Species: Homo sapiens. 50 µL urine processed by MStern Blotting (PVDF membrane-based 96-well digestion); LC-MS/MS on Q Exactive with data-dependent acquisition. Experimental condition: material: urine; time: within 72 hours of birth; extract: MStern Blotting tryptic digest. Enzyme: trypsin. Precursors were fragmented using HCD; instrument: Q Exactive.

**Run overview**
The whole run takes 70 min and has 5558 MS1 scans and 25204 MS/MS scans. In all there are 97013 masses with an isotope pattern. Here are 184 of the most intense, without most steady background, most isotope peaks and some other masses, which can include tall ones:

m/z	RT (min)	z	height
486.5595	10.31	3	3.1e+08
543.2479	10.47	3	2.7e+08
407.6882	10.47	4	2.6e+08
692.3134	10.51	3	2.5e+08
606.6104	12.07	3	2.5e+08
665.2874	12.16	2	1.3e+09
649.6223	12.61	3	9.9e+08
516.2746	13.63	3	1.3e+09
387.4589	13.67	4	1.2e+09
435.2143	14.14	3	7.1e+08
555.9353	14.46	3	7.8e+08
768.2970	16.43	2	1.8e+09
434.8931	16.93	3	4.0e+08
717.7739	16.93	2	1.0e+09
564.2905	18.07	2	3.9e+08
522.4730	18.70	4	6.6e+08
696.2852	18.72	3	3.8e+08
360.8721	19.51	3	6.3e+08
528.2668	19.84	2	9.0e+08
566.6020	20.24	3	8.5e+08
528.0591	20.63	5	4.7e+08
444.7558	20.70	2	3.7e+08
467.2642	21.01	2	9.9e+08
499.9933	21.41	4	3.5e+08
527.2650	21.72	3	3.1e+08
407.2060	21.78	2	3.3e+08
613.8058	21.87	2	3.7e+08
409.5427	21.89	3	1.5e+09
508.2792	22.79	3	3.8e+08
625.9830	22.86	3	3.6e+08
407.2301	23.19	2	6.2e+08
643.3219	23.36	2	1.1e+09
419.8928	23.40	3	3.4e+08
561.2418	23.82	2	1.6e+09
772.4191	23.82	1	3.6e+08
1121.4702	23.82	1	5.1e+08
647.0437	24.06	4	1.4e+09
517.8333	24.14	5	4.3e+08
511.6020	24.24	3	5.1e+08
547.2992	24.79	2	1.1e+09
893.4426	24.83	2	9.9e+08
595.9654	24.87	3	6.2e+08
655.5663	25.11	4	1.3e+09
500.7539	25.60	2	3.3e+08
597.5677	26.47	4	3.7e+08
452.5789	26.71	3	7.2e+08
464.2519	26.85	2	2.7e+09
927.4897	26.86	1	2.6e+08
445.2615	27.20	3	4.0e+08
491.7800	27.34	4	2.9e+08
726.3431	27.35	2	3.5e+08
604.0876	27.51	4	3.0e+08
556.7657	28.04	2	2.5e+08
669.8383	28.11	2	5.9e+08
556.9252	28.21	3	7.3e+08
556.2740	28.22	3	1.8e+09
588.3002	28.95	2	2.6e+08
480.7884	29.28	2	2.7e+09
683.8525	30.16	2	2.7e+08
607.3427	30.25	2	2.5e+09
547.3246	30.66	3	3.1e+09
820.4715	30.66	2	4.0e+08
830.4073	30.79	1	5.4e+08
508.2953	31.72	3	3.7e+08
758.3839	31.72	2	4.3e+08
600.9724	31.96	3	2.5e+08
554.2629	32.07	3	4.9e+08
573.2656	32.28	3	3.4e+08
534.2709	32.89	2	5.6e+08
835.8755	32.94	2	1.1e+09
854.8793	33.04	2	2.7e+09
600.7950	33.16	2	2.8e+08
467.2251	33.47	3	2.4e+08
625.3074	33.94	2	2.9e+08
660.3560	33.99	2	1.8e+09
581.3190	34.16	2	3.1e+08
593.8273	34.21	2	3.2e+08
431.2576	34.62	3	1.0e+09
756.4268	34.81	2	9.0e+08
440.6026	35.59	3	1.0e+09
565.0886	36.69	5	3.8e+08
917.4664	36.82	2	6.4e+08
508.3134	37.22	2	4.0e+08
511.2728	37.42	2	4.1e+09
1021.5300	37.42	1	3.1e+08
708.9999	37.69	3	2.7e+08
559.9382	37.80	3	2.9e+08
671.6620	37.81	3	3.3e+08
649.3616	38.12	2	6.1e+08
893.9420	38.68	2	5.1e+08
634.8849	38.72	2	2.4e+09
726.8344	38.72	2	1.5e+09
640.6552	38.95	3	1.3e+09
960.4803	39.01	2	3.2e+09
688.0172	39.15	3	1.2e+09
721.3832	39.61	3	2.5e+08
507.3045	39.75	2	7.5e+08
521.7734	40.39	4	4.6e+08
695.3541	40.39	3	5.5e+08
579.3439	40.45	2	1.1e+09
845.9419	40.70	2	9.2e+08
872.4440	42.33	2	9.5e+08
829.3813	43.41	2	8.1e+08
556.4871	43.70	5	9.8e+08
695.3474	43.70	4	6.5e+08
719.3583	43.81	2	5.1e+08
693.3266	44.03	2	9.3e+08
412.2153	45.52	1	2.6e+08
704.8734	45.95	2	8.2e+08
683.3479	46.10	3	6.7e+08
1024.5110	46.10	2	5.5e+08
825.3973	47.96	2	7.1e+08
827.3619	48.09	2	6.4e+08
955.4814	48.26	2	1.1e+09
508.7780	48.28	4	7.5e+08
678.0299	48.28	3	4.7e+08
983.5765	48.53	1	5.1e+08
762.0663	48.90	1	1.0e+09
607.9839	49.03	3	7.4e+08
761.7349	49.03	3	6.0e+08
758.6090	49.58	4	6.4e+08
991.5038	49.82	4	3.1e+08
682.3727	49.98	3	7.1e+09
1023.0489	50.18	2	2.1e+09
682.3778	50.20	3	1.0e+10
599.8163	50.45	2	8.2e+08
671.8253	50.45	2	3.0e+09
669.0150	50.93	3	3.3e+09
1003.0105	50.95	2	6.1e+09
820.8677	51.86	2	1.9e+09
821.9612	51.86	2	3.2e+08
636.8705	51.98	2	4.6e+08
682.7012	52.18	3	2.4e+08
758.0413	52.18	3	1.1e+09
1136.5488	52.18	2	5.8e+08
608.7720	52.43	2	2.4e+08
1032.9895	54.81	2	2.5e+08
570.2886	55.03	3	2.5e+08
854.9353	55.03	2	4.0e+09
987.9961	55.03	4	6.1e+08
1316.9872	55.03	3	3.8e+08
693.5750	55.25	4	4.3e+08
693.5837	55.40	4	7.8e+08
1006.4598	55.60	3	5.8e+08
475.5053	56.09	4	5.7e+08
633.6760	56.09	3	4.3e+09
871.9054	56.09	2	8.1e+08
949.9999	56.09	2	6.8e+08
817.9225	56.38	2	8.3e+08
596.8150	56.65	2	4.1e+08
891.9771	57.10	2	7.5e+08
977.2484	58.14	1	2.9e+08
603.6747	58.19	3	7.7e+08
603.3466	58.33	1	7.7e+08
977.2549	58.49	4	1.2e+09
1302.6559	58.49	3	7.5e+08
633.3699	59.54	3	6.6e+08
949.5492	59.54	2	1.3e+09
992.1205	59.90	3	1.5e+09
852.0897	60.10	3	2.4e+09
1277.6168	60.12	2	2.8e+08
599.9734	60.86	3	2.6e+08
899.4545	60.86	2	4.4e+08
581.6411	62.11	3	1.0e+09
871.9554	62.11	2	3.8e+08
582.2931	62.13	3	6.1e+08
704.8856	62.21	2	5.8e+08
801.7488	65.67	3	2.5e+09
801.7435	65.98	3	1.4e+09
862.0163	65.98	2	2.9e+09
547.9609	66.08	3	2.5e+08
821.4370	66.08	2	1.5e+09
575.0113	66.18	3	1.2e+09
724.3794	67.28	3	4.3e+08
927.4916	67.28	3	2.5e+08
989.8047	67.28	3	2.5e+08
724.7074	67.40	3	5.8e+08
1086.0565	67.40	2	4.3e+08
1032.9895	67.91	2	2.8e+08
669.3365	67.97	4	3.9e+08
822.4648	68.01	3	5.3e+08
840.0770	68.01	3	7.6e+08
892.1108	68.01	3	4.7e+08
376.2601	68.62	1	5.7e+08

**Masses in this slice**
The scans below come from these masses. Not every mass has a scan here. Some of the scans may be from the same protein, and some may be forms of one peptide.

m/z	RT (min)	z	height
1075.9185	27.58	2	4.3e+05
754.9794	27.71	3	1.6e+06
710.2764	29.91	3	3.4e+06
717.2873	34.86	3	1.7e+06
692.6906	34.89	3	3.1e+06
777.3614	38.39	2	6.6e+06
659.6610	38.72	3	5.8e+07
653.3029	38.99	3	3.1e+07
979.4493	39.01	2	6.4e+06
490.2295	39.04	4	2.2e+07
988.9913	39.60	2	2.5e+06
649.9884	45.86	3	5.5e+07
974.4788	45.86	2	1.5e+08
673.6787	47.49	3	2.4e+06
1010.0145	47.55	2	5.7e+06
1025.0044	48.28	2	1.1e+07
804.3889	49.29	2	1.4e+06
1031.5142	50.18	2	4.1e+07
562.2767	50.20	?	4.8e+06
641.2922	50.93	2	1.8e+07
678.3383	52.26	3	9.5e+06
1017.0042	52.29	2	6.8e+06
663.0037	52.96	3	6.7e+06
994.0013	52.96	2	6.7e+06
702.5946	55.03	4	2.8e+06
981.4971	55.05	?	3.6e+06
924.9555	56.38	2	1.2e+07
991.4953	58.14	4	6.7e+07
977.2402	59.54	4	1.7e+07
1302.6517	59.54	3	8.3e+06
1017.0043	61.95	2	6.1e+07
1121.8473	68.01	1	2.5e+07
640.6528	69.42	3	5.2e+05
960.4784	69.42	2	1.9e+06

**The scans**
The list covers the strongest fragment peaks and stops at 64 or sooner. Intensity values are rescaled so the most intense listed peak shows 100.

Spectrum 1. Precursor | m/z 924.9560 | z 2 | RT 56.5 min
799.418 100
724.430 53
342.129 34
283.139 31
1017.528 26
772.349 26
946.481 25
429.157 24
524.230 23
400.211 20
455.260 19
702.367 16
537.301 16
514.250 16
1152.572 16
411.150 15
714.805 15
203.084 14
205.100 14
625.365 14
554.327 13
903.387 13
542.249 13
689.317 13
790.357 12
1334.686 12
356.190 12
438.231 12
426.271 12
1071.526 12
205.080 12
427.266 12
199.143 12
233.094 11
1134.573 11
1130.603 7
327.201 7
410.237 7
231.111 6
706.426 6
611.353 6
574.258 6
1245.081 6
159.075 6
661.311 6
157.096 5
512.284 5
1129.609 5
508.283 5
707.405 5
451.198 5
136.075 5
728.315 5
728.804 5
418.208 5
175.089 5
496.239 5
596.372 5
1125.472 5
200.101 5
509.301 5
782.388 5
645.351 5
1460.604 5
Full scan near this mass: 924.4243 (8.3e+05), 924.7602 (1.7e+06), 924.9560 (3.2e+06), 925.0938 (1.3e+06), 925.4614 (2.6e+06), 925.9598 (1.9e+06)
Annotation:
m/z 205.08: y2 +AD
m/z 1125.47: y10
m/z 199.14: b2 +VV
m/z 455.26: b5 +AQG
m/z 554.33: b6 +V
m/z 611.35: b7 +G
m/z 724.43: b8 +I
m/z 1152.57: b12
m/z 438.23: b5-NH3
m/z 537.30: b6-NH3
m/z 706.43: b8-H2O
m/z 707.41: b8-NH3
m/z 1134.57: b12-H2O
m/z 427.27: a5
m/z 327.20: internal GVGI
m/z 342.13: internal PED
m/z 356.19: internal VAQG
m/z 429.16: internal PEDS
m/z 451.20: internal FTMA
Candidates, best first:
1) VVAQGVGIPEDSIFTMAD	90%

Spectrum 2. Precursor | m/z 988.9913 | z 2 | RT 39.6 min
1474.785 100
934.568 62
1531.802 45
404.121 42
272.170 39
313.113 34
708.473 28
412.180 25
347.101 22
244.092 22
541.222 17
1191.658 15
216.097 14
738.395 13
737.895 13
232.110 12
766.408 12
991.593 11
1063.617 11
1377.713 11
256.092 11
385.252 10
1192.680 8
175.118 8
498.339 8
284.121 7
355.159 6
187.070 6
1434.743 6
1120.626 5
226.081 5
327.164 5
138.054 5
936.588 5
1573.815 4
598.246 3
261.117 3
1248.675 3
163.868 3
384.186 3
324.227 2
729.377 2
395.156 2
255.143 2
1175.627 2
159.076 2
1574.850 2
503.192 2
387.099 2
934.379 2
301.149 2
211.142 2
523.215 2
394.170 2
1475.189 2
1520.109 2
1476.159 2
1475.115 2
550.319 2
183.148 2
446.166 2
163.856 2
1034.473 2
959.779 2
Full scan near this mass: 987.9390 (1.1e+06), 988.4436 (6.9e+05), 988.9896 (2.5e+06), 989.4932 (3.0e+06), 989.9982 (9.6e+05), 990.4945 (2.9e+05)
Annotation:
m/z 175.12: y1 +R
m/z 272.17: y2 +P
m/z 385.25: y3 +I
m/z 498.34: y4 +L
m/z 708.47: y6 +PI
m/z 934.57: y8 +PE
m/z 1063.62: y9 +E
m/z 1191.66: y10 +Q
m/z 1377.71: y12 +GE
m/z 1474.79: y13 +P
m/z 737.90: y13++
m/z 244.09: b2 +GE(+57.02)
m/z 404.12: b3 +C(+57.02)
m/z 503.19: b4 +V
m/z 255.14: y2-NH3
m/z 729.38: y13-NH3++
m/z 226.08: b2-H2O
m/z 216.10: a2
m/z 159.08: internal GE-CO
m/z 183.15: internal PI-CO
m/z 187.07: internal GE
m/z 211.14: internal PI
m/z 284.12: internal PGE
m/z 324.23: internal PIL
m/z 347.10: internal E(+57.02)C(+57.02)
m/z 355.16: internal QEP
m/z 412.18: internal PGEQ
m/z 446.17: internal E(+57.02)C(+57.02)V
m/z 541.22: internal PGEQE
m/z 550.32: internal PEPIL
m/z 738.40: y13++ 13C
Candidates, best first:
1) GE(+57.02)C(+57.02)VPGEQEPEPILIPR	55%
2) GEC(+57.02)VPGE(+57.02)QEPEPILIPR	15%

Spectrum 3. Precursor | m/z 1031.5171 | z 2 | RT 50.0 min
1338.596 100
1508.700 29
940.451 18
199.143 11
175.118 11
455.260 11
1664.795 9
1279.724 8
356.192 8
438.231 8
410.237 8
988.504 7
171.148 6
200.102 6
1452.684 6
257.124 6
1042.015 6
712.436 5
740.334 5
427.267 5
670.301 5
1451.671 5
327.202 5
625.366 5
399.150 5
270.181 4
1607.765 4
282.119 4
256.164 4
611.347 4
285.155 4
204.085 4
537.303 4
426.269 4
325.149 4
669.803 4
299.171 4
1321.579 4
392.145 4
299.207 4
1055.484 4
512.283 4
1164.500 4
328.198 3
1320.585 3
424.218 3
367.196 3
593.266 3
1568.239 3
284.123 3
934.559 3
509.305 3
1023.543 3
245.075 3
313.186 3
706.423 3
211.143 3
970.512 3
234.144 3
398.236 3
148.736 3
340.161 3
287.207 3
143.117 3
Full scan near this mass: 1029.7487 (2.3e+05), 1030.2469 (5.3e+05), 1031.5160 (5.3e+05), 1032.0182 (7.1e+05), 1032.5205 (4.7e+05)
Relative to scan 1, this peptide measures about 213.12 Da heavier. Recurring here: scan 1's b2, b5 and b7. Shifted by that mass: scan 1's y10 to 1338.60 (y11 here).
Annotation:
m/z 175.12: y1 +R
m/z 593.27: y5
m/z 740.33: y6 +F
m/z 940.45: y8 +SI
m/z 1055.48: y9 +D
m/z 1338.60: y11 +PE(+57.02)
m/z 669.80: y11++
m/z 1451.67: y12 +I
m/z 1508.70: y13 +G
m/z 1607.77: y14 +V
m/z 1664.80: y15 +G
m/z 199.14: b2 +VV
m/z 270.18: b3 +A
m/z 398.24: b4 +Q
m/z 455.26: b5 +G
m/z 611.35: b7 +VG
m/z 1320.59: y11-H2O
m/z 1321.58: y11-NH3
m/z 438.23: b5-NH3
m/z 537.30: b6-NH3
m/z 706.42: b8-H2O
m/z 171.15: a2
m/z 427.27: a5
m/z 200.10: internal AQ
m/z 211.14: internal IP
m/z 257.12: internal AQG
m/z 284.12: internal PE(+57.02)
m/z 285.16: internal QGV
m/z 299.17: internal VAQ
m/z 327.20: internal GVGI
m/z 356.19: internal VAQG
m/z 399.15: internal PE(+57.02)D
m/z 670.30: y11++ 13C
m/z 1452.68: y12 13C
Candidates, best first:
1) VVAQGVGIPE(+57.02)DSIFTMADR	70%
2) VVAQGVGIPED(+57.02)SIFTMADR	5%

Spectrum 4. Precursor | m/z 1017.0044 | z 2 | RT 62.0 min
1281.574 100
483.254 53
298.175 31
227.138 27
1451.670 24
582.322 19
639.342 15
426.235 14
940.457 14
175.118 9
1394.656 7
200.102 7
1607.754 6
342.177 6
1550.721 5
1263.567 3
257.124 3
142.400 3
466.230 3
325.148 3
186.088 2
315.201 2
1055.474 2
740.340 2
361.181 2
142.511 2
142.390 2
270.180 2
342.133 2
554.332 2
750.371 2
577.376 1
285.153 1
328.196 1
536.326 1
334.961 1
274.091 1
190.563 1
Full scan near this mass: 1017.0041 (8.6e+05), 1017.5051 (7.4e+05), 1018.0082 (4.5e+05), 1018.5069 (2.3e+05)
Annotation:
m/z 175.12: y1 +R
m/z 361.18: y3 +AD
m/z 740.34: y6 +FTM
m/z 940.46: y8 +SI
m/z 1055.47: y9 +D
m/z 1281.57: y11 +PE
m/z 1394.66: y12 +I
m/z 1451.67: y13 +G
m/z 1607.75: y15 +GV
m/z 227.14: b2 +(+27.99)-VV
m/z 298.18: b3 +A
m/z 426.24: b4 +Q
m/z 483.25: b5 +G
m/z 582.32: b6 +V
m/z 639.34: b7 +G
m/z 1263.57: y11-H2O
m/z 466.23: b5-NH3
m/z 270.18: a3
m/z 554.33: a6
m/z 186.09: internal QG
m/z 200.10: internal AQ
m/z 257.12: internal AQG
m/z 285.15: internal QGV
m/z 342.18: internal QGVG
Candidates, best first:
1) (+27.99)-VVAQGVGIPEDSIFTMADR	90%

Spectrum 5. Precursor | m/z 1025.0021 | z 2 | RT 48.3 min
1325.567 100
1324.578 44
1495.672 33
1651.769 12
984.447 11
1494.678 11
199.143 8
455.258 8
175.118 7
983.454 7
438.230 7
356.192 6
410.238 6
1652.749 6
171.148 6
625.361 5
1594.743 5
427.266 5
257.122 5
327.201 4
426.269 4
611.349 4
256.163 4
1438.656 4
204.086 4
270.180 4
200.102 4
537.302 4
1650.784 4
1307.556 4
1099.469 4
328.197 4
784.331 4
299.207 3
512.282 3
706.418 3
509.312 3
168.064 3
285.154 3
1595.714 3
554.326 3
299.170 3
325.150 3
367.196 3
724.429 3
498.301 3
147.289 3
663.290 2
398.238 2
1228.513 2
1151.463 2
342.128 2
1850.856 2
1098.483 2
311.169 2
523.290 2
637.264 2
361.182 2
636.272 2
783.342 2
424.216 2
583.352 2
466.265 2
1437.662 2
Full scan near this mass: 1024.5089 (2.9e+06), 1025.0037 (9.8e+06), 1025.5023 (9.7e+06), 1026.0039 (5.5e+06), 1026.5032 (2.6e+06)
Compared with scan 1, the neutral mass is about 200.09 Da heavier. Shared peaks include scan 1's b2, b5, b6, b7 and b8. Moved by the same mass: that scan's y10 to 1325.57 (y11 here).
Annotation:
m/z 175.12: y1 +R
m/z 361.18: y3 +AD
m/z 637.26: y5 +T(+27.99)M(+15.99)
m/z 784.33: y6 +F
m/z 984.45: y8 +SI
m/z 1099.47: y9 +D
m/z 1228.51: y10 +E
m/z 1325.57: y11 +P
m/z 663.29: y11++
m/z 1438.66: y12 +I
m/z 1495.67: y13 +G
m/z 1594.74: y14 +V
m/z 1651.77: y15 +G
m/z 1850.86: y17 +AQ
m/z 199.14: b2 +VV
m/z 270.18: b3 +A
m/z 398.24: b4 +Q
m/z 455.26: b5 +G
m/z 554.33: b6 +V
m/z 611.35: b7 +G
m/z 724.43: b8 +I
m/z 1307.56: y11-H2O
m/z 438.23: b5-NH3
m/z 537.30: b6-NH3
m/z 706.42: b8-H2O
m/z 171.15: a2
m/z 427.27: a5
m/z 583.35: a7
m/z 200.10: internal AQ
m/z 257.12: internal AQG
m/z 285.15: internal QGV
m/z 299.17: internal VAQ
m/z 327.20: internal GVGI
m/z 342.13: internal PED
m/z 356.19: internal VAQG
Candidates, best first:
1) VVAQGVGIPEDSIFT(+27.99)M(+15.99)ADR	90%

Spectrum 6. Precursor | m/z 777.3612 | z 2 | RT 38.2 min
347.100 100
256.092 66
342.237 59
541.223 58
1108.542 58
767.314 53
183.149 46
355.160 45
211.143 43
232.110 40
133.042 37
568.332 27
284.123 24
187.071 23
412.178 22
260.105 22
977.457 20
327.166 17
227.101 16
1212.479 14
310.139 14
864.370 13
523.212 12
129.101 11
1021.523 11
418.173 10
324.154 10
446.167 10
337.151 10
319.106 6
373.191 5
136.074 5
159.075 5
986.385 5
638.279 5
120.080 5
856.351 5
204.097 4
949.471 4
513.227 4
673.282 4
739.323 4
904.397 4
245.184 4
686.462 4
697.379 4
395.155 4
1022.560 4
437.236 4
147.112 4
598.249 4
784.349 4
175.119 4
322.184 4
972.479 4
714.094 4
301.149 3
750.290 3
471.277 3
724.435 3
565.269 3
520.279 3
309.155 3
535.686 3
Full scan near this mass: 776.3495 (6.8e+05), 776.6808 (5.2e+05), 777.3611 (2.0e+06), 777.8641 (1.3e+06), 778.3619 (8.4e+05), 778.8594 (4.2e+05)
Annotation:
m/z 245.18: y2 +IL
m/z 342.24: y3 +P
m/z 471.28: y4 +E
m/z 568.33: y5 +P
m/z 697.38: y6 +E
m/z 1108.54: y10
m/z 187.07: b2 +GE
m/z 347.10: b3 +C(+57.02)
m/z 446.17: b4 +V
m/z 986.39: b9
m/z 1212.48: b11 +PE
m/z 159.08: a2
m/z 319.11: a3
m/z 418.17: a4
m/z 284.12: internal PGE
m/z 324.15: internal PEP
m/z 337.15: internal QEP-H2O
m/z 355.16: internal QEP
m/z 412.18: internal PGEQ
m/z 437.24: internal PEPI
m/z 541.22: internal PGEQE
m/z 638.28: internal PGEQEP
m/z 133.04: imm C(cam)
Candidates, best first:
1) GEC(+57.02)VPGEQEPEPIL	99%

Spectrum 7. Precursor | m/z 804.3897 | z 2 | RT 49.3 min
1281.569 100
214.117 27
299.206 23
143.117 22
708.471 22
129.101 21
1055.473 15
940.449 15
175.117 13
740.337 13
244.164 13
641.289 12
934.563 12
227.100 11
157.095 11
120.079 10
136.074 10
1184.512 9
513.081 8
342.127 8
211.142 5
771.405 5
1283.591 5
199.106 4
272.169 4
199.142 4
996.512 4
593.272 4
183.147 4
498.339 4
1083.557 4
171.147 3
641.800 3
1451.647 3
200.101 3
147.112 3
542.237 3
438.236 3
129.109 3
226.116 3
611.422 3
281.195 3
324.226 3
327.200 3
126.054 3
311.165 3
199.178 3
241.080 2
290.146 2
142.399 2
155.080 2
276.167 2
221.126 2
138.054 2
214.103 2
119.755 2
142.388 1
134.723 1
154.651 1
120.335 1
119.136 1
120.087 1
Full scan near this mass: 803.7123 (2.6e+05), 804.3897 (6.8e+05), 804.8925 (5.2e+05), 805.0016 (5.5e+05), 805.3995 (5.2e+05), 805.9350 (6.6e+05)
Compared with scan 4, the neutral mass is about 425.23 Da lighter. Shared peaks include scan 4's y1, y6, y8, y9 and y11. Shifted by that mass: that scan's b6 to 157.10 (b2 here), b7 to 214.12 (b3 here).
Annotation:
m/z 175.12: y1 +R
m/z 290.15: y2 +D
m/z 593.27: y5 +TMA
m/z 740.34: y6 +F
m/z 940.45: y8 +SI
m/z 1055.47: y9 +D
m/z 1184.51: y10 +E
m/z 1281.57: y11 +P
m/z 641.29: y11++
m/z 157.10: b2 +GV
m/z 214.12: b3 +G
m/z 327.20: b4 +I
m/z 129.10: a2
m/z 299.21: a4
m/z 183.15: internal IP-CO
m/z 199.11: internal PE-CO
m/z 211.14: internal IP
m/z 227.10: internal PE
m/z 342.13: internal PED
m/z 120.08: imm F
Candidates, best first:
1) GVGIPEDSIFTMADR	99%

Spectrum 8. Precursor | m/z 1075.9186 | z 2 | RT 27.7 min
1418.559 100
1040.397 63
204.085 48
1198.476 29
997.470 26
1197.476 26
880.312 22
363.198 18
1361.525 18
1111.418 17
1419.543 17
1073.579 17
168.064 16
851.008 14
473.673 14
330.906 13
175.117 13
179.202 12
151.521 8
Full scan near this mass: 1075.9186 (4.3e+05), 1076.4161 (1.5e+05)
Annotation:
m/z 175.12: y1 +R
m/z 1198.48: y11
m/z 1361.53: y12 +Y
m/z 1418.56: y13 +G
m/z 1040.40: b9
m/z 1111.42: b10 +A
Candidates, best first:
1) EDSC(+57.02)QLGYSAGPC(+57.02)M(+15.99)GMTS(+27.99)R	10%
2) EDSC(+57.02)QLGYSAGPC(+57.02)M(+15.99)GMT(+27.99)SR	10%
3) EDSC(+57.02)QLGYSAGPC(+57.02)MGM(+15.99)T(+27.99)SR	10%

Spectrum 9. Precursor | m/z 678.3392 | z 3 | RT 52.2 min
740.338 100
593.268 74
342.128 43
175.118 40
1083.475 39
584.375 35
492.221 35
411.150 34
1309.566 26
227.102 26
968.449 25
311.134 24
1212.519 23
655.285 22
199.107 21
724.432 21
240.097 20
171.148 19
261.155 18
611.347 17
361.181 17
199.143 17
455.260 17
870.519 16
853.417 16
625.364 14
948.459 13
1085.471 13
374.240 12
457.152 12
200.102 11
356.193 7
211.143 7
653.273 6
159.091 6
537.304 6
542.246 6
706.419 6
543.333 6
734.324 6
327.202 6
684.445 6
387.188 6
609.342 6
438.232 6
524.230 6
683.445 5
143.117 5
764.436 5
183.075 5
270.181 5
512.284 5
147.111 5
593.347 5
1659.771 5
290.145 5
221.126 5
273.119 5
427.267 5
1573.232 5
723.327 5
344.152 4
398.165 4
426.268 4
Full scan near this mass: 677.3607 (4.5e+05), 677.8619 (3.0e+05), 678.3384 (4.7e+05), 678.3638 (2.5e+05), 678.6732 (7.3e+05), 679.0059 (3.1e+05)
The same neutral mass as scan 4, in a different charge state, but 10 min earlier. A modification may sit on another residue here, which would move the fragments between the two sites. Shared peaks include that scan's y1, y3 and y6.
Annotation:
m/z 175.12: y1 +R
m/z 290.15: y2 +D
m/z 361.18: y3 +A
m/z 492.22: y4 +M
m/z 593.27: y5 +T
m/z 740.34: y6 +F
m/z 853.42: y7 +I
m/z 968.45: y8 +S(+27.99)
m/z 1083.48: y9 +D
m/z 542.25: y9++
m/z 1212.52: y10 +E
m/z 1309.57: y11 +P
m/z 655.29: y11++
m/z 199.14: b2 +VV
m/z 270.18: b3 +A
m/z 455.26: b5 +QG
m/z 611.35: b7 +VG
m/z 724.43: b8 +I
m/z 273.12: y2-NH3
m/z 344.15: y3-NH3
m/z 438.23: b5-NH3
m/z 537.30: b6-NH3
m/z 706.42: b8-H2O
m/z 171.15: a2
m/z 427.27: a5
m/z 199.11: internal PE-CO
m/z 200.10: internal AQ
m/z 211.14: internal IP
m/z 227.10: internal PE
m/z 327.20: internal GVGI
m/z 342.13: internal PED
m/z 356.19: internal VAQG
m/z 457.15: internal PEDS(+27.99)
Candidates, best first:
1) VVAQGVGIPEDS(+27.99)IFTMADR	90%

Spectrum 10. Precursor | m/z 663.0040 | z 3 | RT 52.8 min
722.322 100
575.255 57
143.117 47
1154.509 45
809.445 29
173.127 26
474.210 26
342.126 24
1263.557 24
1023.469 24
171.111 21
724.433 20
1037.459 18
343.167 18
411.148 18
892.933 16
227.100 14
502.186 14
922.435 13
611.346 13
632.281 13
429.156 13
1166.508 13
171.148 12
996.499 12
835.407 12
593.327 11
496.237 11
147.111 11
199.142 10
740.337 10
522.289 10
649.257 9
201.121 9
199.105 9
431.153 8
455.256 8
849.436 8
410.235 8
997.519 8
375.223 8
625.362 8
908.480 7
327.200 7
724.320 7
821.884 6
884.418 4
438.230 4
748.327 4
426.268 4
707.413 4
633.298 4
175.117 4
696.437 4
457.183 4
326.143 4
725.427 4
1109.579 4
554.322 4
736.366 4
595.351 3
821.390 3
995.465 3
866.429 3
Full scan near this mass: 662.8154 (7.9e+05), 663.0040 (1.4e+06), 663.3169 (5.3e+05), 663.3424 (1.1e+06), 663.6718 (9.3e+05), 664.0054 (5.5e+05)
Relative to scan 9, the neutral mass is about 46.01 Da lighter. Shared peaks include scan 9's b2, b5, b7, b8 and y1. Moved by the same mass, divided by the ion's charge: scan 9's y8 to 922.44, y9 to 1037.46, y10 to 1166.51, y11 to 1263.56, y11++ to 632.28.
Annotation:
m/z 175.12: y1 +R
m/z 343.17: y3 +AD(-18.01)
m/z 474.21: y4 +M
m/z 575.26: y5 +T
m/z 722.32: y6 +F
m/z 835.41: y7 +I
m/z 922.44: y8 +S
m/z 1037.46: y9 +D
m/z 1166.51: y10 +E
m/z 1263.56: y11 +P
m/z 632.28: y11++
m/z 199.14: b2 +VV
m/z 455.26: b5 +AQG
m/z 554.32: b6 +V
m/z 611.35: b7 +G
m/z 724.43: b8 +I
m/z 326.14: y3-NH3
m/z 457.18: y4-NH3
m/z 438.23: b5-NH3
m/z 593.33: b7-H2O
m/z 171.15: a2
m/z 696.44: a8
m/z 143.12: internal VA-CO
m/z 171.11: internal VA
m/z 173.13: internal SI-CO
m/z 199.11: internal PE-CO
m/z 201.12: internal SI
m/z 227.10: internal PE
m/z 327.20: internal GVGI
m/z 342.13: internal PED
m/z 429.16: internal PEDS
Candidates, best first:
1) VVAQGVGIPEDSIFTMAD(-18.01)R	85%

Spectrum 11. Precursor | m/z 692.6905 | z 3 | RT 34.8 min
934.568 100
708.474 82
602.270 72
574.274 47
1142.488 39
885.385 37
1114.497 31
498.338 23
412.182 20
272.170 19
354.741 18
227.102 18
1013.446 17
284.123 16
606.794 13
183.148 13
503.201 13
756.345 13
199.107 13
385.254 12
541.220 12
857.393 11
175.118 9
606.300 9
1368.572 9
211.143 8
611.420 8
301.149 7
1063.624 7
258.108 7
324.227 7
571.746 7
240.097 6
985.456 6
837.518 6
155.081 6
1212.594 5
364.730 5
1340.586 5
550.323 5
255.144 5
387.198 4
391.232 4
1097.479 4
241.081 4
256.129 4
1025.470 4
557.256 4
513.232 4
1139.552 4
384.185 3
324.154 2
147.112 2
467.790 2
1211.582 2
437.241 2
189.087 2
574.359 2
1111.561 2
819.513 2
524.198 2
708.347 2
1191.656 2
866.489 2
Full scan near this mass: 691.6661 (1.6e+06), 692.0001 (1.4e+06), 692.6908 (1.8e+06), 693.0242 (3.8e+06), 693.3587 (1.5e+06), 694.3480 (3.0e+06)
Annotation:
m/z 175.12: y1 +R
m/z 272.17: y2 +P
m/z 385.25: y3 +I
m/z 498.34: y4 +L
m/z 611.42: y5 +I
m/z 708.47: y6 +P
m/z 354.74: y6++
m/z 837.52: y7 +E
m/z 934.57: y8 +P
m/z 467.79: y8++
m/z 503.20: b4
m/z 602.27: b5 +V
m/z 756.35: b7 +PG
m/z 885.39: b8 +E
m/z 1013.45: b9 +Q
m/z 1142.49: b10 +E
m/z 571.75: b10++
m/z 1368.57: b12 +PE
m/z 255.14: y2-NH3
m/z 819.51: y7-H2O
m/z 574.27: a5
m/z 857.39: a8
m/z 1114.50: a10
m/z 1340.59: a12
m/z 155.08: internal PG
m/z 183.15: internal PI-CO
m/z 199.11: internal EP-CO
m/z 211.14: internal PI
m/z 227.10: internal EP
m/z 240.10: internal EQ-H2O
m/z 258.11: internal EQ
m/z 284.12: internal PGE
m/z 324.15: internal PEP
m/z 324.23: internal PIL
m/z 412.18: internal PGEQ
m/z 437.24: internal PEPI
m/z 541.22: internal PGEQE
m/z 550.32: internal PEPIL
Candidates, best first:
1) RGEC(+57.02)VPGEQEPEPILIPR	99%

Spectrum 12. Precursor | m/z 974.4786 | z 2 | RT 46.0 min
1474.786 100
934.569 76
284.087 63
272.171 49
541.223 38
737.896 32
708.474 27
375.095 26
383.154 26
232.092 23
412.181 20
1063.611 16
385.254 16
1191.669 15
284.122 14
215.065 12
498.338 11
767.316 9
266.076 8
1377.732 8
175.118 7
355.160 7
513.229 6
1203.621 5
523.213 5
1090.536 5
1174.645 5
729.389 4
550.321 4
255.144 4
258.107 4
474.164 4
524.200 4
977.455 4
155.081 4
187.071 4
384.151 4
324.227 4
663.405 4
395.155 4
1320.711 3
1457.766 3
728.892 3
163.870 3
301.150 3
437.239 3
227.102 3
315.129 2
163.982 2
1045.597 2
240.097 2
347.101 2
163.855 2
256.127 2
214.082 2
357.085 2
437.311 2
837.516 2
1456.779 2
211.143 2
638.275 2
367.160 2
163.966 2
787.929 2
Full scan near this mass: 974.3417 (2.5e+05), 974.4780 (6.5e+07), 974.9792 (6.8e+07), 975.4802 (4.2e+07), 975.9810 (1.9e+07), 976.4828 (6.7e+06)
Relative to scan 11, the neutral mass is about 128.11 Da lighter. The peaks in common include that scan's y1, y2, y3, y4, y6, y7 and y8. Shifted by that mass: that scan's b4 to 375.10 (b3 here), b5 to 474.16 (b4 here).
Annotation:
m/z 175.12: y1 +R
m/z 272.17: y2 +P
m/z 385.25: y3 +I
m/z 498.34: y4 +L
m/z 708.47: y6 +PI
m/z 837.52: y7 +E
m/z 934.57: y8 +P
m/z 1063.61: y9 +E
m/z 1191.67: y10 +Q
m/z 1320.71: y11 +E
m/z 1377.73: y12 +G
m/z 1474.79: y13 +P
m/z 737.90: y13++
m/z 215.07: b2 +(+27.99)-GE
m/z 375.10: b3 +C(+57.02)
m/z 474.16: b4 +V
m/z 255.14: y2-NH3
m/z 1045.60: y9-H2O
m/z 1174.65: y10-NH3
m/z 1456.78: y13-H2O
m/z 1457.77: y13-NH3
m/z 728.89: y13-H2O++
m/z 729.39: y13-NH3++
m/z 357.09: b3-H2O
m/z 187.07: a2
m/z 347.10: a3
m/z 155.08: internal PG
m/z 211.14: internal PI
m/z 227.10: internal EP
m/z 240.10: internal EQ-H2O
m/z 258.11: internal EQ
m/z 284.12: internal PGE
m/z 315.13: internal GEQ
m/z 324.23: internal PIL
m/z 355.16: internal QEP
m/z 412.18: internal PGEQ
m/z 437.24: internal PEPI
m/z 437.31: internal PILI
m/z 541.22: internal PGEQE
m/z 550.32: internal PEPIL
m/z 638.28: internal PGEQEP
m/z 663.41: internal PEPILI
Candidates, best first:
1) (+27.99)-GEC(+57.02)VPGEQEPEPILIPR	85%

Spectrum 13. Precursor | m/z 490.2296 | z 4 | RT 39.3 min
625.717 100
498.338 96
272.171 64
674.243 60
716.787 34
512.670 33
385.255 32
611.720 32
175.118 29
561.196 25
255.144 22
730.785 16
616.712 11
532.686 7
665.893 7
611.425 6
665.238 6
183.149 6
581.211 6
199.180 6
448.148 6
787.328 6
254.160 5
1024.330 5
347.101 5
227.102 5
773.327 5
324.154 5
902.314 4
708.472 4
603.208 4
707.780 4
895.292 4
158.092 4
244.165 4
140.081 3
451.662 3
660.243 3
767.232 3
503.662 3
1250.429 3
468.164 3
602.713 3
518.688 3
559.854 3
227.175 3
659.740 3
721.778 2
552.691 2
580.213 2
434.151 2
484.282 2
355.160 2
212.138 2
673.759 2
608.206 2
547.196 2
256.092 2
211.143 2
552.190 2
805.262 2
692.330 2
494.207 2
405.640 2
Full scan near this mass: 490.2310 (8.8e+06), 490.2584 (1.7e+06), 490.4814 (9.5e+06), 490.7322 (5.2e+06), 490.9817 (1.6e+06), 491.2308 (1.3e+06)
Compared with scan 12, this peptide measures about 9.95 Da heavier. The peaks in common include scan 12's y1, y2, y3, y4 and y6.
Annotation:
m/z 175.12: y1 +R
m/z 272.17: y2 +P
m/z 385.26: y3 +I
m/z 498.34: y4 +L
m/z 611.43: y5 +I
m/z 708.47: y6 +P
m/z 347.10: b3 +GEC(+57.02)
m/z 767.23: b7
m/z 895.29: b8 +Q
m/z 1024.33: b9 +E
m/z 1250.43: b11 +PE
m/z 158.09: y1-NH3
m/z 254.16: y2-H2O
m/z 255.14: y2-NH3
m/z 324.15: internal PEP
m/z 355.16: internal QEP
Candidates, best first:
1) GEC(+57.02)VPGEQEPEPILIPR plus a calcium ion in place of two protons (+37.947 Da), site not determined	90%

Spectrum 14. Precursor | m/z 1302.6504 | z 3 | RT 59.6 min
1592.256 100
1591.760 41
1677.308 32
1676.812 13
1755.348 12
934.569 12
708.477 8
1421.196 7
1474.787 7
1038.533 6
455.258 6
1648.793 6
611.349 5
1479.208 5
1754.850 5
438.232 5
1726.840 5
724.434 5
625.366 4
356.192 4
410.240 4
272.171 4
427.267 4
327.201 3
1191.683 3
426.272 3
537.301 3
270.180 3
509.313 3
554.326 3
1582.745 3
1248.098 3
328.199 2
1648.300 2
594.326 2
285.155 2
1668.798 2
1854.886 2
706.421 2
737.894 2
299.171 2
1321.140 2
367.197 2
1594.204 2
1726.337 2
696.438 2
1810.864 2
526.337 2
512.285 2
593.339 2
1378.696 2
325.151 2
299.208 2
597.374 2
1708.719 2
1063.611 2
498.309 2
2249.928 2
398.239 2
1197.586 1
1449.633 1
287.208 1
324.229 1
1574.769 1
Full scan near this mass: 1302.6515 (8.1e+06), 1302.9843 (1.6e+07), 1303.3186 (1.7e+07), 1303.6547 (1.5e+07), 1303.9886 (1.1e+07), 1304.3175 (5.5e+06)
Compared with scan 11, this peptide measures about 1829.88 Da heavier. The peaks in common include scan 11's y2, y6 and y8.
Annotation:
m/z 272.17: y2 +PR
m/z 708.48: y6
m/z 934.57: y8 +PE
m/z 1063.61: y9 +E
m/z 1474.79: y13
m/z 737.89: y13++
m/z 1038.53: y18++
m/z 1321.14: y23++
m/z 1421.20: y25++ +SI
m/z 1591.76: y28++ +PED
m/z 1648.30: y29++ +I
m/z 1676.81: y30++ +G
m/z 1726.34: y31++ +V
m/z 1754.85: y32++ +G
m/z 270.18: b3 +VVA
m/z 398.24: b4 +Q
m/z 455.26: b5 +G
m/z 554.33: b6 +V
m/z 611.35: b7 +G
m/z 724.43: b8 +I
m/z 1582.75: y28-H2O++
m/z 438.23: b5-NH3
m/z 537.30: b6-NH3
m/z 593.34: b7-H2O
m/z 594.33: b7-NH3
m/z 706.42: b8-H2O
m/z 427.27: a5
m/z 526.34: a6
m/z 696.44: a8
m/z 285.16: internal QGV
m/z 299.17: internal VAQ
m/z 324.23: internal PIL
m/z 327.20: internal GVGI
m/z 356.19: internal VAQG
m/z 1592.26: y28++ 13C
m/z 1648.79: y29++ 13C
m/z 1677.31: y30++ 13C
m/z 1726.84: y31++ 13C
m/z 1755.35: y32++ 13C
Candidates, best first:
1) VVAQGVGIPEDSIFTMADRGEC(+57.02)VPGEQEPEPILIPR	90%

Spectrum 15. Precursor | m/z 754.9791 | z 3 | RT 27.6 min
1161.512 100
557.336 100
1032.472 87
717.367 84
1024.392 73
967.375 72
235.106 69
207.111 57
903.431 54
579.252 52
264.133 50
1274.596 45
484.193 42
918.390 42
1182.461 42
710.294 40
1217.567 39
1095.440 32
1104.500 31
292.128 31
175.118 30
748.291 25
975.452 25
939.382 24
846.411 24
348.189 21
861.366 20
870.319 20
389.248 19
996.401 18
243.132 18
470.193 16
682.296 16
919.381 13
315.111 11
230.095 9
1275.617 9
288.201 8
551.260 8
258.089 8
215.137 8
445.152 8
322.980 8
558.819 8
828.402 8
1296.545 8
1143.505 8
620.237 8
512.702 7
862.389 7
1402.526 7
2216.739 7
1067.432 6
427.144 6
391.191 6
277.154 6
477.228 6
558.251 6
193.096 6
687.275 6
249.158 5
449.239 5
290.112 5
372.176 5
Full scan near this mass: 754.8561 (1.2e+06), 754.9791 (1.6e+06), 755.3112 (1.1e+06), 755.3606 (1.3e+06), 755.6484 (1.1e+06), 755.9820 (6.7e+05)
Annotation:
m/z 175.12: y1 +R
m/z 391.19: y3 +TS(+27.99)
m/z 579.25: y5 +GM
m/z 710.29: y6 +M
m/z 870.32: y7 +C(+57.02)
m/z 967.38: y8 +P
m/z 484.19: y8++
m/z 1024.39: y9 +G
m/z 512.70: y9++
m/z 1095.44: y10 +A
m/z 1182.46: y11 +S
m/z 1402.53: y13 +GY
m/z 620.24: b5
m/z 748.29: b6 +Q
m/z 861.37: b7 +L
m/z 918.39: b8 +G
m/z 1296.55: b12
m/z 427.14: y7-NH3++
m/z 315.11: internal GPC(+57.02)
Candidates, best first:
1) KEDSC(+57.02)QLGYSAGPC(+57.02)MGMTS(+27.99)R	45%
2) KEDSC(+57.02)QLGYSAGPC(+57.02)MGMT(+27.99)SR	40%

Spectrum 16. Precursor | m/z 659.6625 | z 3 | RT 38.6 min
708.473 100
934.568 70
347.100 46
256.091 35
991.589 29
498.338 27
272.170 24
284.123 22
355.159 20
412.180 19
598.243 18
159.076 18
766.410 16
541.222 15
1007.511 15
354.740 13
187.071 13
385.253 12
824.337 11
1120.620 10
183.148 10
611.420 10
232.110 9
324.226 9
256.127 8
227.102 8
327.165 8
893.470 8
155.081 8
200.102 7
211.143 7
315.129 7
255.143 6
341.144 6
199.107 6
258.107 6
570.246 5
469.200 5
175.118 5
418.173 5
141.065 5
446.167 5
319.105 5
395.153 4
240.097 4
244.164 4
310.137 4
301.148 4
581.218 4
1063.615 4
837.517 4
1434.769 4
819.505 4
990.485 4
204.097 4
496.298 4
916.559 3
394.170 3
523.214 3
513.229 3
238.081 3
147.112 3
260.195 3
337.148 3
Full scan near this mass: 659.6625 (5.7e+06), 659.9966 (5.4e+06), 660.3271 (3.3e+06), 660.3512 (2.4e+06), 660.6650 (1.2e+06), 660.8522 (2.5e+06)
Annotation:
m/z 175.12: y1 +R
m/z 272.17: y2 +P
m/z 385.25: y3 +I
m/z 498.34: y4 +L
m/z 611.42: y5 +I
m/z 708.47: y6 +P
m/z 354.74: y6++
m/z 837.52: y7 +E
m/z 934.57: y8 +P
m/z 766.41: y13++
m/z 187.07: b2 +GE
m/z 347.10: b3 +C(+57.02)
m/z 446.17: b4 +V
m/z 255.14: y2-NH3
m/z 819.51: y7-H2O
m/z 916.56: y8-H2O
m/z 159.08: a2
m/z 319.11: a3
m/z 418.17: a4
m/z 155.08: internal PG
m/z 183.15: internal PI-CO
m/z 199.11: internal PE-CO
m/z 211.14: internal PI
m/z 227.10: internal PE
m/z 240.10: internal EQ-H2O
m/z 256.13: internal E(+57.02)P-CO
m/z 258.11: internal EQ
m/z 284.12: internal E(+57.02)P
m/z 315.13: internal QE(+57.02)
m/z 324.23: internal PIL
m/z 394.17: internal QE(+57.02)P-H2O
m/z 412.18: internal QE(+57.02)P
m/z 541.22: internal EQE(+57.02)P
m/z 598.24: internal PGEQE(+57.02)
Candidates, best first:
1) GEC(+57.02)VPGEQE(+57.02)PEPILIPR	40%
2) GEC(+57.02)VPGE(+57.02)QEPEPILIPR	30%

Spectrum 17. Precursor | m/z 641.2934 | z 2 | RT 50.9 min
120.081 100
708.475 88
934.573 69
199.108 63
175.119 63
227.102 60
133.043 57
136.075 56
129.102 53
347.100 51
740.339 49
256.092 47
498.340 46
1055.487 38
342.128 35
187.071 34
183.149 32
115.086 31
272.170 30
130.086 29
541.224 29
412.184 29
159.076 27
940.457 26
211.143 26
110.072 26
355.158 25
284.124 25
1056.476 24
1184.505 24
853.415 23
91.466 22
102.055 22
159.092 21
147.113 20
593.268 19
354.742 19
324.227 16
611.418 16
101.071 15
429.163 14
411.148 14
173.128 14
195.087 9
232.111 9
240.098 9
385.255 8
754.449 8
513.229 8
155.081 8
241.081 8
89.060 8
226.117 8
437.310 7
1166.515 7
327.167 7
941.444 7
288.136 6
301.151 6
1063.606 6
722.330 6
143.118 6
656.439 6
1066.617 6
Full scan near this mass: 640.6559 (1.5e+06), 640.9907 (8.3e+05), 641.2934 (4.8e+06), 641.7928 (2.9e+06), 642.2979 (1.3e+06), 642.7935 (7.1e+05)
Relative to scan 7, this peptide measures about 326.19 Da lighter. Shared peaks include that scan's y1, y5, y6, y8, y9 and y10.
Annotation:
m/z 175.12: y1 +R
m/z 593.27: y5
m/z 740.34: y6 +F
m/z 853.42: y7 +I
m/z 940.46: y8 +S
m/z 1055.49: y9 +D
m/z 1184.51: y10 +E
m/z 227.10: b2 +PE
m/z 342.13: b3 +D
m/z 429.16: b4 +S
m/z 288.14: y5-H2O++
m/z 722.33: y6-H2O
m/z 1166.52: y10-H2O
m/z 411.15: b4-H2O
m/z 199.11: a2
m/z 102.06: imm E
m/z 120.08: imm F
Candidates, best first:
1) PEDSIFTMADR	99%

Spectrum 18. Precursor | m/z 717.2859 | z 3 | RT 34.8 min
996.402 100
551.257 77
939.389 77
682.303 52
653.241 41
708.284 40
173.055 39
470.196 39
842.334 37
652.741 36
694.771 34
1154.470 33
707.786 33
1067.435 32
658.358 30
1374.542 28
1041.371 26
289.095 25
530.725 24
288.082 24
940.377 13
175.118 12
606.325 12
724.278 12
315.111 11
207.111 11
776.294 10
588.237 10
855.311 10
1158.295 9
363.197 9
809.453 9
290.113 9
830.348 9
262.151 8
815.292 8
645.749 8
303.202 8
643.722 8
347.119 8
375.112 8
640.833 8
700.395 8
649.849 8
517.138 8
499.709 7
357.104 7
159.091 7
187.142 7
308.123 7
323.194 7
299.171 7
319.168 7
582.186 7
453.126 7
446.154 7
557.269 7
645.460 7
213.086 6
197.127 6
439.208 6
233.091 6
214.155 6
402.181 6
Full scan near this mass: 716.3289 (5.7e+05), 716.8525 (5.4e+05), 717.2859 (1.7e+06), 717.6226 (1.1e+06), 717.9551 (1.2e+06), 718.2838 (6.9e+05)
Annotation:
m/z 175.12: y1 +R
m/z 262.15: y2 +S
m/z 363.20: y3 +T
m/z 551.26: y5 +GM
m/z 682.30: y6 +M
m/z 842.33: y7 +C(+57.02)
m/z 939.39: y8 +P
m/z 470.20: y8++
m/z 996.40: y9 +G
m/z 1067.44: y10 +A
m/z 1154.47: y11 +S
m/z 1374.54: y13 +GY
m/z 173.06: b1 +(+43.01)-E
m/z 288.08: b2 +D
m/z 375.11: b3 +S
m/z 776.29: b6 +C(+57.02)QL
m/z 357.10: b3-H2O
m/z 517.14: b4-H2O
m/z 815.29: b7-H2O
m/z 347.12: a3
m/z 289.10: internal C(+57.02)Q
m/z 290.11: internal GMT
m/z 299.17: internal QLG
m/z 308.12: internal GYS
m/z 315.11: internal GPC(+57.02)
m/z 402.18: internal C(+57.02)QL
m/z 446.15: internal GPC(+57.02)M
Candidates, best first:
1) (+43.01)-EDSC(+57.02)QLGYSAGPC(+57.02)MGMTSR	90%

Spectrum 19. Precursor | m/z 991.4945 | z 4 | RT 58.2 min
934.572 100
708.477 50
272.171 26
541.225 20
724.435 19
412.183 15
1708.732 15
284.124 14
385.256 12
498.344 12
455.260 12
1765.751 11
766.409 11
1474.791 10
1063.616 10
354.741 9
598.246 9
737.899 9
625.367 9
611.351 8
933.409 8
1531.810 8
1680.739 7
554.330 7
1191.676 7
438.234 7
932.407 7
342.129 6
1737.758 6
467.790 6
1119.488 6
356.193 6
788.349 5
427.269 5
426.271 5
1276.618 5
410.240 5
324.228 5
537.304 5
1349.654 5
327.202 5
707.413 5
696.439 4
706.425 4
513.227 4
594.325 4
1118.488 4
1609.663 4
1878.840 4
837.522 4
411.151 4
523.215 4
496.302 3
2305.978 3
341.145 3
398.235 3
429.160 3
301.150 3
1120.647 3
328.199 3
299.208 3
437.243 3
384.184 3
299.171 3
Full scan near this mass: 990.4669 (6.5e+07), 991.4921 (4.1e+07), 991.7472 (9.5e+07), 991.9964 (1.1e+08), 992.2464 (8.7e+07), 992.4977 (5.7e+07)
Annotation:
m/z 272.17: y2 +PR
m/z 385.26: y3 +I
m/z 498.34: y4 +L
m/z 708.48: y6 +PI
m/z 354.74: y6++
m/z 837.52: y7 +E
m/z 934.57: y8 +P
m/z 467.79: y8++
m/z 1063.62: y9 +E
m/z 1191.68: y10 +Q
m/z 1531.81: y13 +PGE(+57.02)
m/z 766.41: y13++
m/z 1349.65: y23++
m/z 398.24: b4
m/z 455.26: b5 +G
m/z 554.33: b6 +V
m/z 611.35: b7 +G
m/z 724.44: b8 +I
m/z 438.23: b5-NH3
m/z 537.30: b6-NH3
m/z 594.33: b7-NH3
m/z 706.43: b8-H2O
m/z 707.41: b8-NH3
m/z 427.27: a5
m/z 696.44: a8
m/z 299.17: internal VAQ
m/z 324.23: internal PIL
m/z 327.20: internal GVGI
m/z 341.15: internal PGE(+57.02)
m/z 342.13: internal PED
m/z 356.19: internal VAQG
m/z 429.16: internal PEDS
m/z 541.23: internal E(+57.02)QEP
m/z 598.25: internal PGE(+57.02)QE
Candidates, best first:
1) VVAQGVGIPEDSIFTMADRGEC(+57.02)VPGE(+57.02)QEPEPILIPR	10%
2) VVAQGVGIPEDSIFTMADRGE(+57.02)C(+57.02)VPGEQEPEPILIPR	10%
3) VVAQGVGIPEDSIFTMAD(+57.02)RGEC(+57.02)VPGEQEPEPILIPR	10%

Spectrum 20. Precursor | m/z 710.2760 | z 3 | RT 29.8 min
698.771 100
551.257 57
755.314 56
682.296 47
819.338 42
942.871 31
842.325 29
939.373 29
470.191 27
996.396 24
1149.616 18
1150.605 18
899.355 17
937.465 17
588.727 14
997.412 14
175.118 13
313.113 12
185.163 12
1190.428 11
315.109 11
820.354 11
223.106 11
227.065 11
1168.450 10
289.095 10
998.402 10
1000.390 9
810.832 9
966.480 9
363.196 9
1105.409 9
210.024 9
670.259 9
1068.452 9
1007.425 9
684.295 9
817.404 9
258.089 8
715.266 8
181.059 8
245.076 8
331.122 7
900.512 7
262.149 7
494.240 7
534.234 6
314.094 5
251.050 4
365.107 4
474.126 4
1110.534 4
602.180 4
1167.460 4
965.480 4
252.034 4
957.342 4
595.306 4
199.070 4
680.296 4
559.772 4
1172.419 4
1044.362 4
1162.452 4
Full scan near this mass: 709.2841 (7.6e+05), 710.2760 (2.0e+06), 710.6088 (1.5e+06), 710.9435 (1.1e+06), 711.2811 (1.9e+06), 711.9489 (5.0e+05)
Annotation: no ion series assigned
Candidates, best first: none found

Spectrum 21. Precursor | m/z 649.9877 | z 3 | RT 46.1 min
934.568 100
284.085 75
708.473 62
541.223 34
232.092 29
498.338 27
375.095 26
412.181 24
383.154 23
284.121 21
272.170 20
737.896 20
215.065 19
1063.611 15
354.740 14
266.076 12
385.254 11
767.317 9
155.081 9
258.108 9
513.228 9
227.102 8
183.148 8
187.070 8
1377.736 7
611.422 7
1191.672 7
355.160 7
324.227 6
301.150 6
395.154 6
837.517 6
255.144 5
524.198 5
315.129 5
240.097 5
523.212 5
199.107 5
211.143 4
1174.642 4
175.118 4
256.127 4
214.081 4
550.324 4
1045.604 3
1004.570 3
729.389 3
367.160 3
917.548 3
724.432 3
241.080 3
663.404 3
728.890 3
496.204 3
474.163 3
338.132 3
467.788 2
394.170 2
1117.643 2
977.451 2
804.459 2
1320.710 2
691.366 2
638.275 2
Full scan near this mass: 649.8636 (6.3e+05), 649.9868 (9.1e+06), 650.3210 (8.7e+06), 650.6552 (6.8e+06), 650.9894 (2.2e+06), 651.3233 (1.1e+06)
Same neutral mass as scan 12, in a different charge state and at about the same time. Recurring here: scan 12's y6, y7, y8, y9, y10, y11, y12 and y13++.
Annotation:
m/z 175.12: y1 +R
m/z 272.17: y2 +P
m/z 385.25: y3 +I
m/z 498.34: y4 +L
m/z 611.42: y5 +I
m/z 708.47: y6 +P
m/z 354.74: y6++
m/z 837.52: y7 +E
m/z 934.57: y8 +P
m/z 467.79: y8++
m/z 1063.61: y9 +E
m/z 1191.67: y10 +Q
m/z 1320.71: y11 +E
m/z 1377.74: y12 +G
m/z 737.90: y13++ +P
m/z 215.07: b2 +(+27.99)-GE
m/z 375.10: b3 +C(+57.02)
m/z 474.16: b4 +V
m/z 255.14: y2-NH3
m/z 917.55: y8-NH3
m/z 1045.60: y9-H2O
m/z 1174.64: y10-NH3
m/z 728.89: y13-H2O++
m/z 729.39: y13-NH3++
m/z 187.07: a2
m/z 155.08: internal PG
m/z 183.15: internal PI-CO
m/z 199.11: internal EP-CO
m/z 211.14: internal PI
m/z 227.10: internal EP
m/z 240.10: internal EQ-H2O
m/z 258.11: internal EQ
m/z 284.12: internal PGE
m/z 315.13: internal GEQ
m/z 324.23: internal PIL
m/z 355.16: internal QEP
m/z 412.18: internal PGEQ
m/z 541.22: internal PGEQE
m/z 550.32: internal PEPIL
m/z 638.28: internal PGEQEP
m/z 663.40: internal PEPILI
Candidates, best first:
1) (+27.99)-GEC(+57.02)VPGEQEPEPILIPR	85%

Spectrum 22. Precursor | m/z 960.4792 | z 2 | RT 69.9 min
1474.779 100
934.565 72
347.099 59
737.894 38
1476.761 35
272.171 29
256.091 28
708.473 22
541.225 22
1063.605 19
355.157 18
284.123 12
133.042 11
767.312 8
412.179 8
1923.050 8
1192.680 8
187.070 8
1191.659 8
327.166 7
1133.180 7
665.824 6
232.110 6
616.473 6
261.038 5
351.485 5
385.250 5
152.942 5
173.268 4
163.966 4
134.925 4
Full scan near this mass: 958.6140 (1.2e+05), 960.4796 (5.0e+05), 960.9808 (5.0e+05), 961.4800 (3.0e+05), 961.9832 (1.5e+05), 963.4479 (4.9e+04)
Against scan 21, this peptide measures about 28.00 Da lighter. Shared peaks include that scan's y2, y3, y6, y8, y9, y10 and y13++. Shifted by that mass: that scan's b2 to 187.07, b3 to 347.10.
Annotation:
m/z 272.17: y2 +PR
m/z 385.25: y3 +I
m/z 708.47: y6 +PIL
m/z 934.57: y8 +PE
m/z 1063.61: y9 +E
m/z 1191.66: y10 +Q
m/z 1474.78: y13 +PGE
m/z 737.89: y13++
m/z 187.07: b2 +GE
m/z 347.10: b3 +C(+57.02)
m/z 284.12: internal PGE
m/z 355.16: internal QEP
m/z 412.18: internal PGEQ
m/z 541.23: internal PGEQE
m/z 133.04: imm C(cam)
Candidates, best first:
1) GEC(+57.02)VPGEQEPEPILIPR	99%

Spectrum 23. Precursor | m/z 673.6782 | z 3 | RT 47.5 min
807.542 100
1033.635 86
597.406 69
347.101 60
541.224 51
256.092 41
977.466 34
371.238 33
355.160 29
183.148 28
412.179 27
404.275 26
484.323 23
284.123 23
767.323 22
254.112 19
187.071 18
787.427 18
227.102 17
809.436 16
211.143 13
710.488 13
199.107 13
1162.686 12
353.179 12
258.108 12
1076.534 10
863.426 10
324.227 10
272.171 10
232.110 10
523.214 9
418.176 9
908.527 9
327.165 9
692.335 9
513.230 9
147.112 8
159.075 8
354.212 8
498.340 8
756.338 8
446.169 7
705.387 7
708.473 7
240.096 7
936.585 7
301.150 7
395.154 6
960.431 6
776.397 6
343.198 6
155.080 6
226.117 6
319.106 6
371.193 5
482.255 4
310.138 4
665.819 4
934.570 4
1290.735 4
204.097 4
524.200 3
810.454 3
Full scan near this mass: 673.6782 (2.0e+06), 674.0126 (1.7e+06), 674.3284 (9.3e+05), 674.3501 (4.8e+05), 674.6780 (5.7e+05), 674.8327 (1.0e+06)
Compared with scan 22, the neutral mass is about 99.07 Da heavier. The peaks in common include that scan's b2 and b3. Moved by the same mass: that scan's y2 to 371.24 (y3 here), y3 to 484.32 (y4 here), y6 to 807.54 (y7 here), y8 to 1033.64 (y9 here), y9 to 1162.69 (y10 here).
Annotation:
m/z 371.24: y3 +PRV
m/z 484.32: y4 +I
m/z 597.41: y5 +L
m/z 710.49: y6 +I
m/z 807.54: y7 +P
m/z 404.28: y7++
m/z 936.59: y8 +E
m/z 1033.64: y9 +P
m/z 1162.69: y10 +E
m/z 1290.74: y11 +Q
m/z 787.43: y14++ +PGE
m/z 187.07: b2 +GE
m/z 347.10: b3 +C(+57.02)
m/z 446.17: b4 +V
m/z 354.21: y3-NH3
m/z 159.08: a2
m/z 319.11: a3
m/z 418.18: a4
m/z 155.08: internal PG
m/z 183.15: internal PI-CO
m/z 199.11: internal EP-CO
m/z 211.14: internal PI
m/z 227.10: internal EP
m/z 240.10: internal EQ-H2O
m/z 258.11: internal EQ
m/z 284.12: internal PGE
m/z 324.23: internal PIL
m/z 355.16: internal QEP
m/z 412.18: internal PGEQ
m/z 541.22: internal PGEQE
Candidates, best first:
1) GEC(+57.02)VPGEQEPEPILIPRV	99%

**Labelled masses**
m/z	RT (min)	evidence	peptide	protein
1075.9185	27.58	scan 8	EDSC(+57.02)QLGYSAGPC(+57.02)M(+15.99)GMTS(+27.99)R (only a guess)	AMBP, if the peptide is right
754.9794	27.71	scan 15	KEDSC(+57.02)QLGYSAGPC(+57.02)MGMTS(+27.99)R (site uncertain)	AMBP
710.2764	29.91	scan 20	not assigned	-
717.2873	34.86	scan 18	(+43.01)-EDSC(+57.02)QLGYSAGPC(+57.02)MGMTSR	AMBP
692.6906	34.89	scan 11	RGEC(+57.02)VPGEQEPEPILIPR	AMBP
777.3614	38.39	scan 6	GEC(+57.02)VPGEQEPEPIL	AMBP
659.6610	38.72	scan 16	GEC(+57.02)VPGEQE(+57.02)PEPILIPR (only a guess)	AMBP, if the peptide is right
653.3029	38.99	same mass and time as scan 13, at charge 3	GEC(+57.02)VPGEQEPEPILIPR and a calcium ion in place of two protons (+37.947 Da), position not fixed by the fragments	AMBP
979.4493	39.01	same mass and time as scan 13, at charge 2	GEC(+57.02)VPGEQEPEPILIPR plus a calcium ion in place of two protons (+37.947 Da), site not determined	AMBP
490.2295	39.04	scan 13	GEC(+57.02)VPGEQEPEPILIPR plus a calcium ion in place of two protons (+37.947 Da), site not determined	AMBP
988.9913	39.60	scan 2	GE(+57.02)C(+57.02)VPGEQEPEPILIPR (uncertain)	AMBP, if the peptide is right
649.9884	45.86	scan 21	(+27.99)-GEC(+57.02)VPGEQEPEPILIPR	AMBP
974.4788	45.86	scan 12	(+27.99)-GEC(+57.02)VPGEQEPEPILIPR	AMBP
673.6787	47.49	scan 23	GEC(+57.02)VPGEQEPEPILIPRV	AMBP
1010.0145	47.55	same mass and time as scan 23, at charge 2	GEC(+57.02)VPGEQEPEPILIPRV	AMBP
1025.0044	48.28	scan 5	VVAQGVGIPEDSIFT(+27.99)M(+15.99)ADR	AMBP
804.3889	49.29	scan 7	GVGIPEDSIFTMADR	AMBP
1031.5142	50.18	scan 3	VVAQGVGIPE(+57.02)DSIFTMADR (uncertain)	AMBP, if the peptide is right
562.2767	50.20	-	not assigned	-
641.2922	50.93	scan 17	PEDSIFTMADR	AMBP
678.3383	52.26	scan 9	VVAQGVGIPEDS(+27.99)IFTMADR	AMBP
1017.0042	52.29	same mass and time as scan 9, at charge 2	VVAQGVGIPEDS(+27.99)IFTMADR	AMBP
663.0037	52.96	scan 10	VVAQGVGIPEDSIFTMAD(-18.01)R	AMBP
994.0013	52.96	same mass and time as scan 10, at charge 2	VVAQGVGIPEDSIFTMAD(-18.01)R	AMBP
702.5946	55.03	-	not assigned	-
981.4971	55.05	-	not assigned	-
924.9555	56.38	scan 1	VVAQGVGIPEDSIFTMAD	AMBP
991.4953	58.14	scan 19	VVAQGVGIPEDSIFTMADRGEC(+57.02)VPGE(+57.02)QEPEPILIPR (only a guess)	AMBP, if the peptide is right
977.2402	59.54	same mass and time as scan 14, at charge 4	VVAQGVGIPEDSIFTMADRGEC(+57.02)VPGEQEPEPILIPR	AMBP
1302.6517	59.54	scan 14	VVAQGVGIPEDSIFTMADRGEC(+57.02)VPGEQEPEPILIPR	AMBP
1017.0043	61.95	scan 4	(+27.99)-VVAQGVGIPEDSIFTMADR	AMBP
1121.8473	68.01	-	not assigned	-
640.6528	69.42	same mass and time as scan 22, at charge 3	GEC(+57.02)VPGEQEPEPILIPR	AMBP
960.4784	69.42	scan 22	GEC(+57.02)VPGEQEPEPILIPR	AMBP

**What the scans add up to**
- Scans 1, 4, 5, 6, 7, 9, 10, 11, 12, 13, 14, 15, 17, 18, 21, 22 and 23: 11 peptides of Protein AMBP (AMBP, P02760). These scans cover residues 167-203 and 227-246 of its 352 residues. Scans 2, 3, 8, 16 and 19 may belong here too.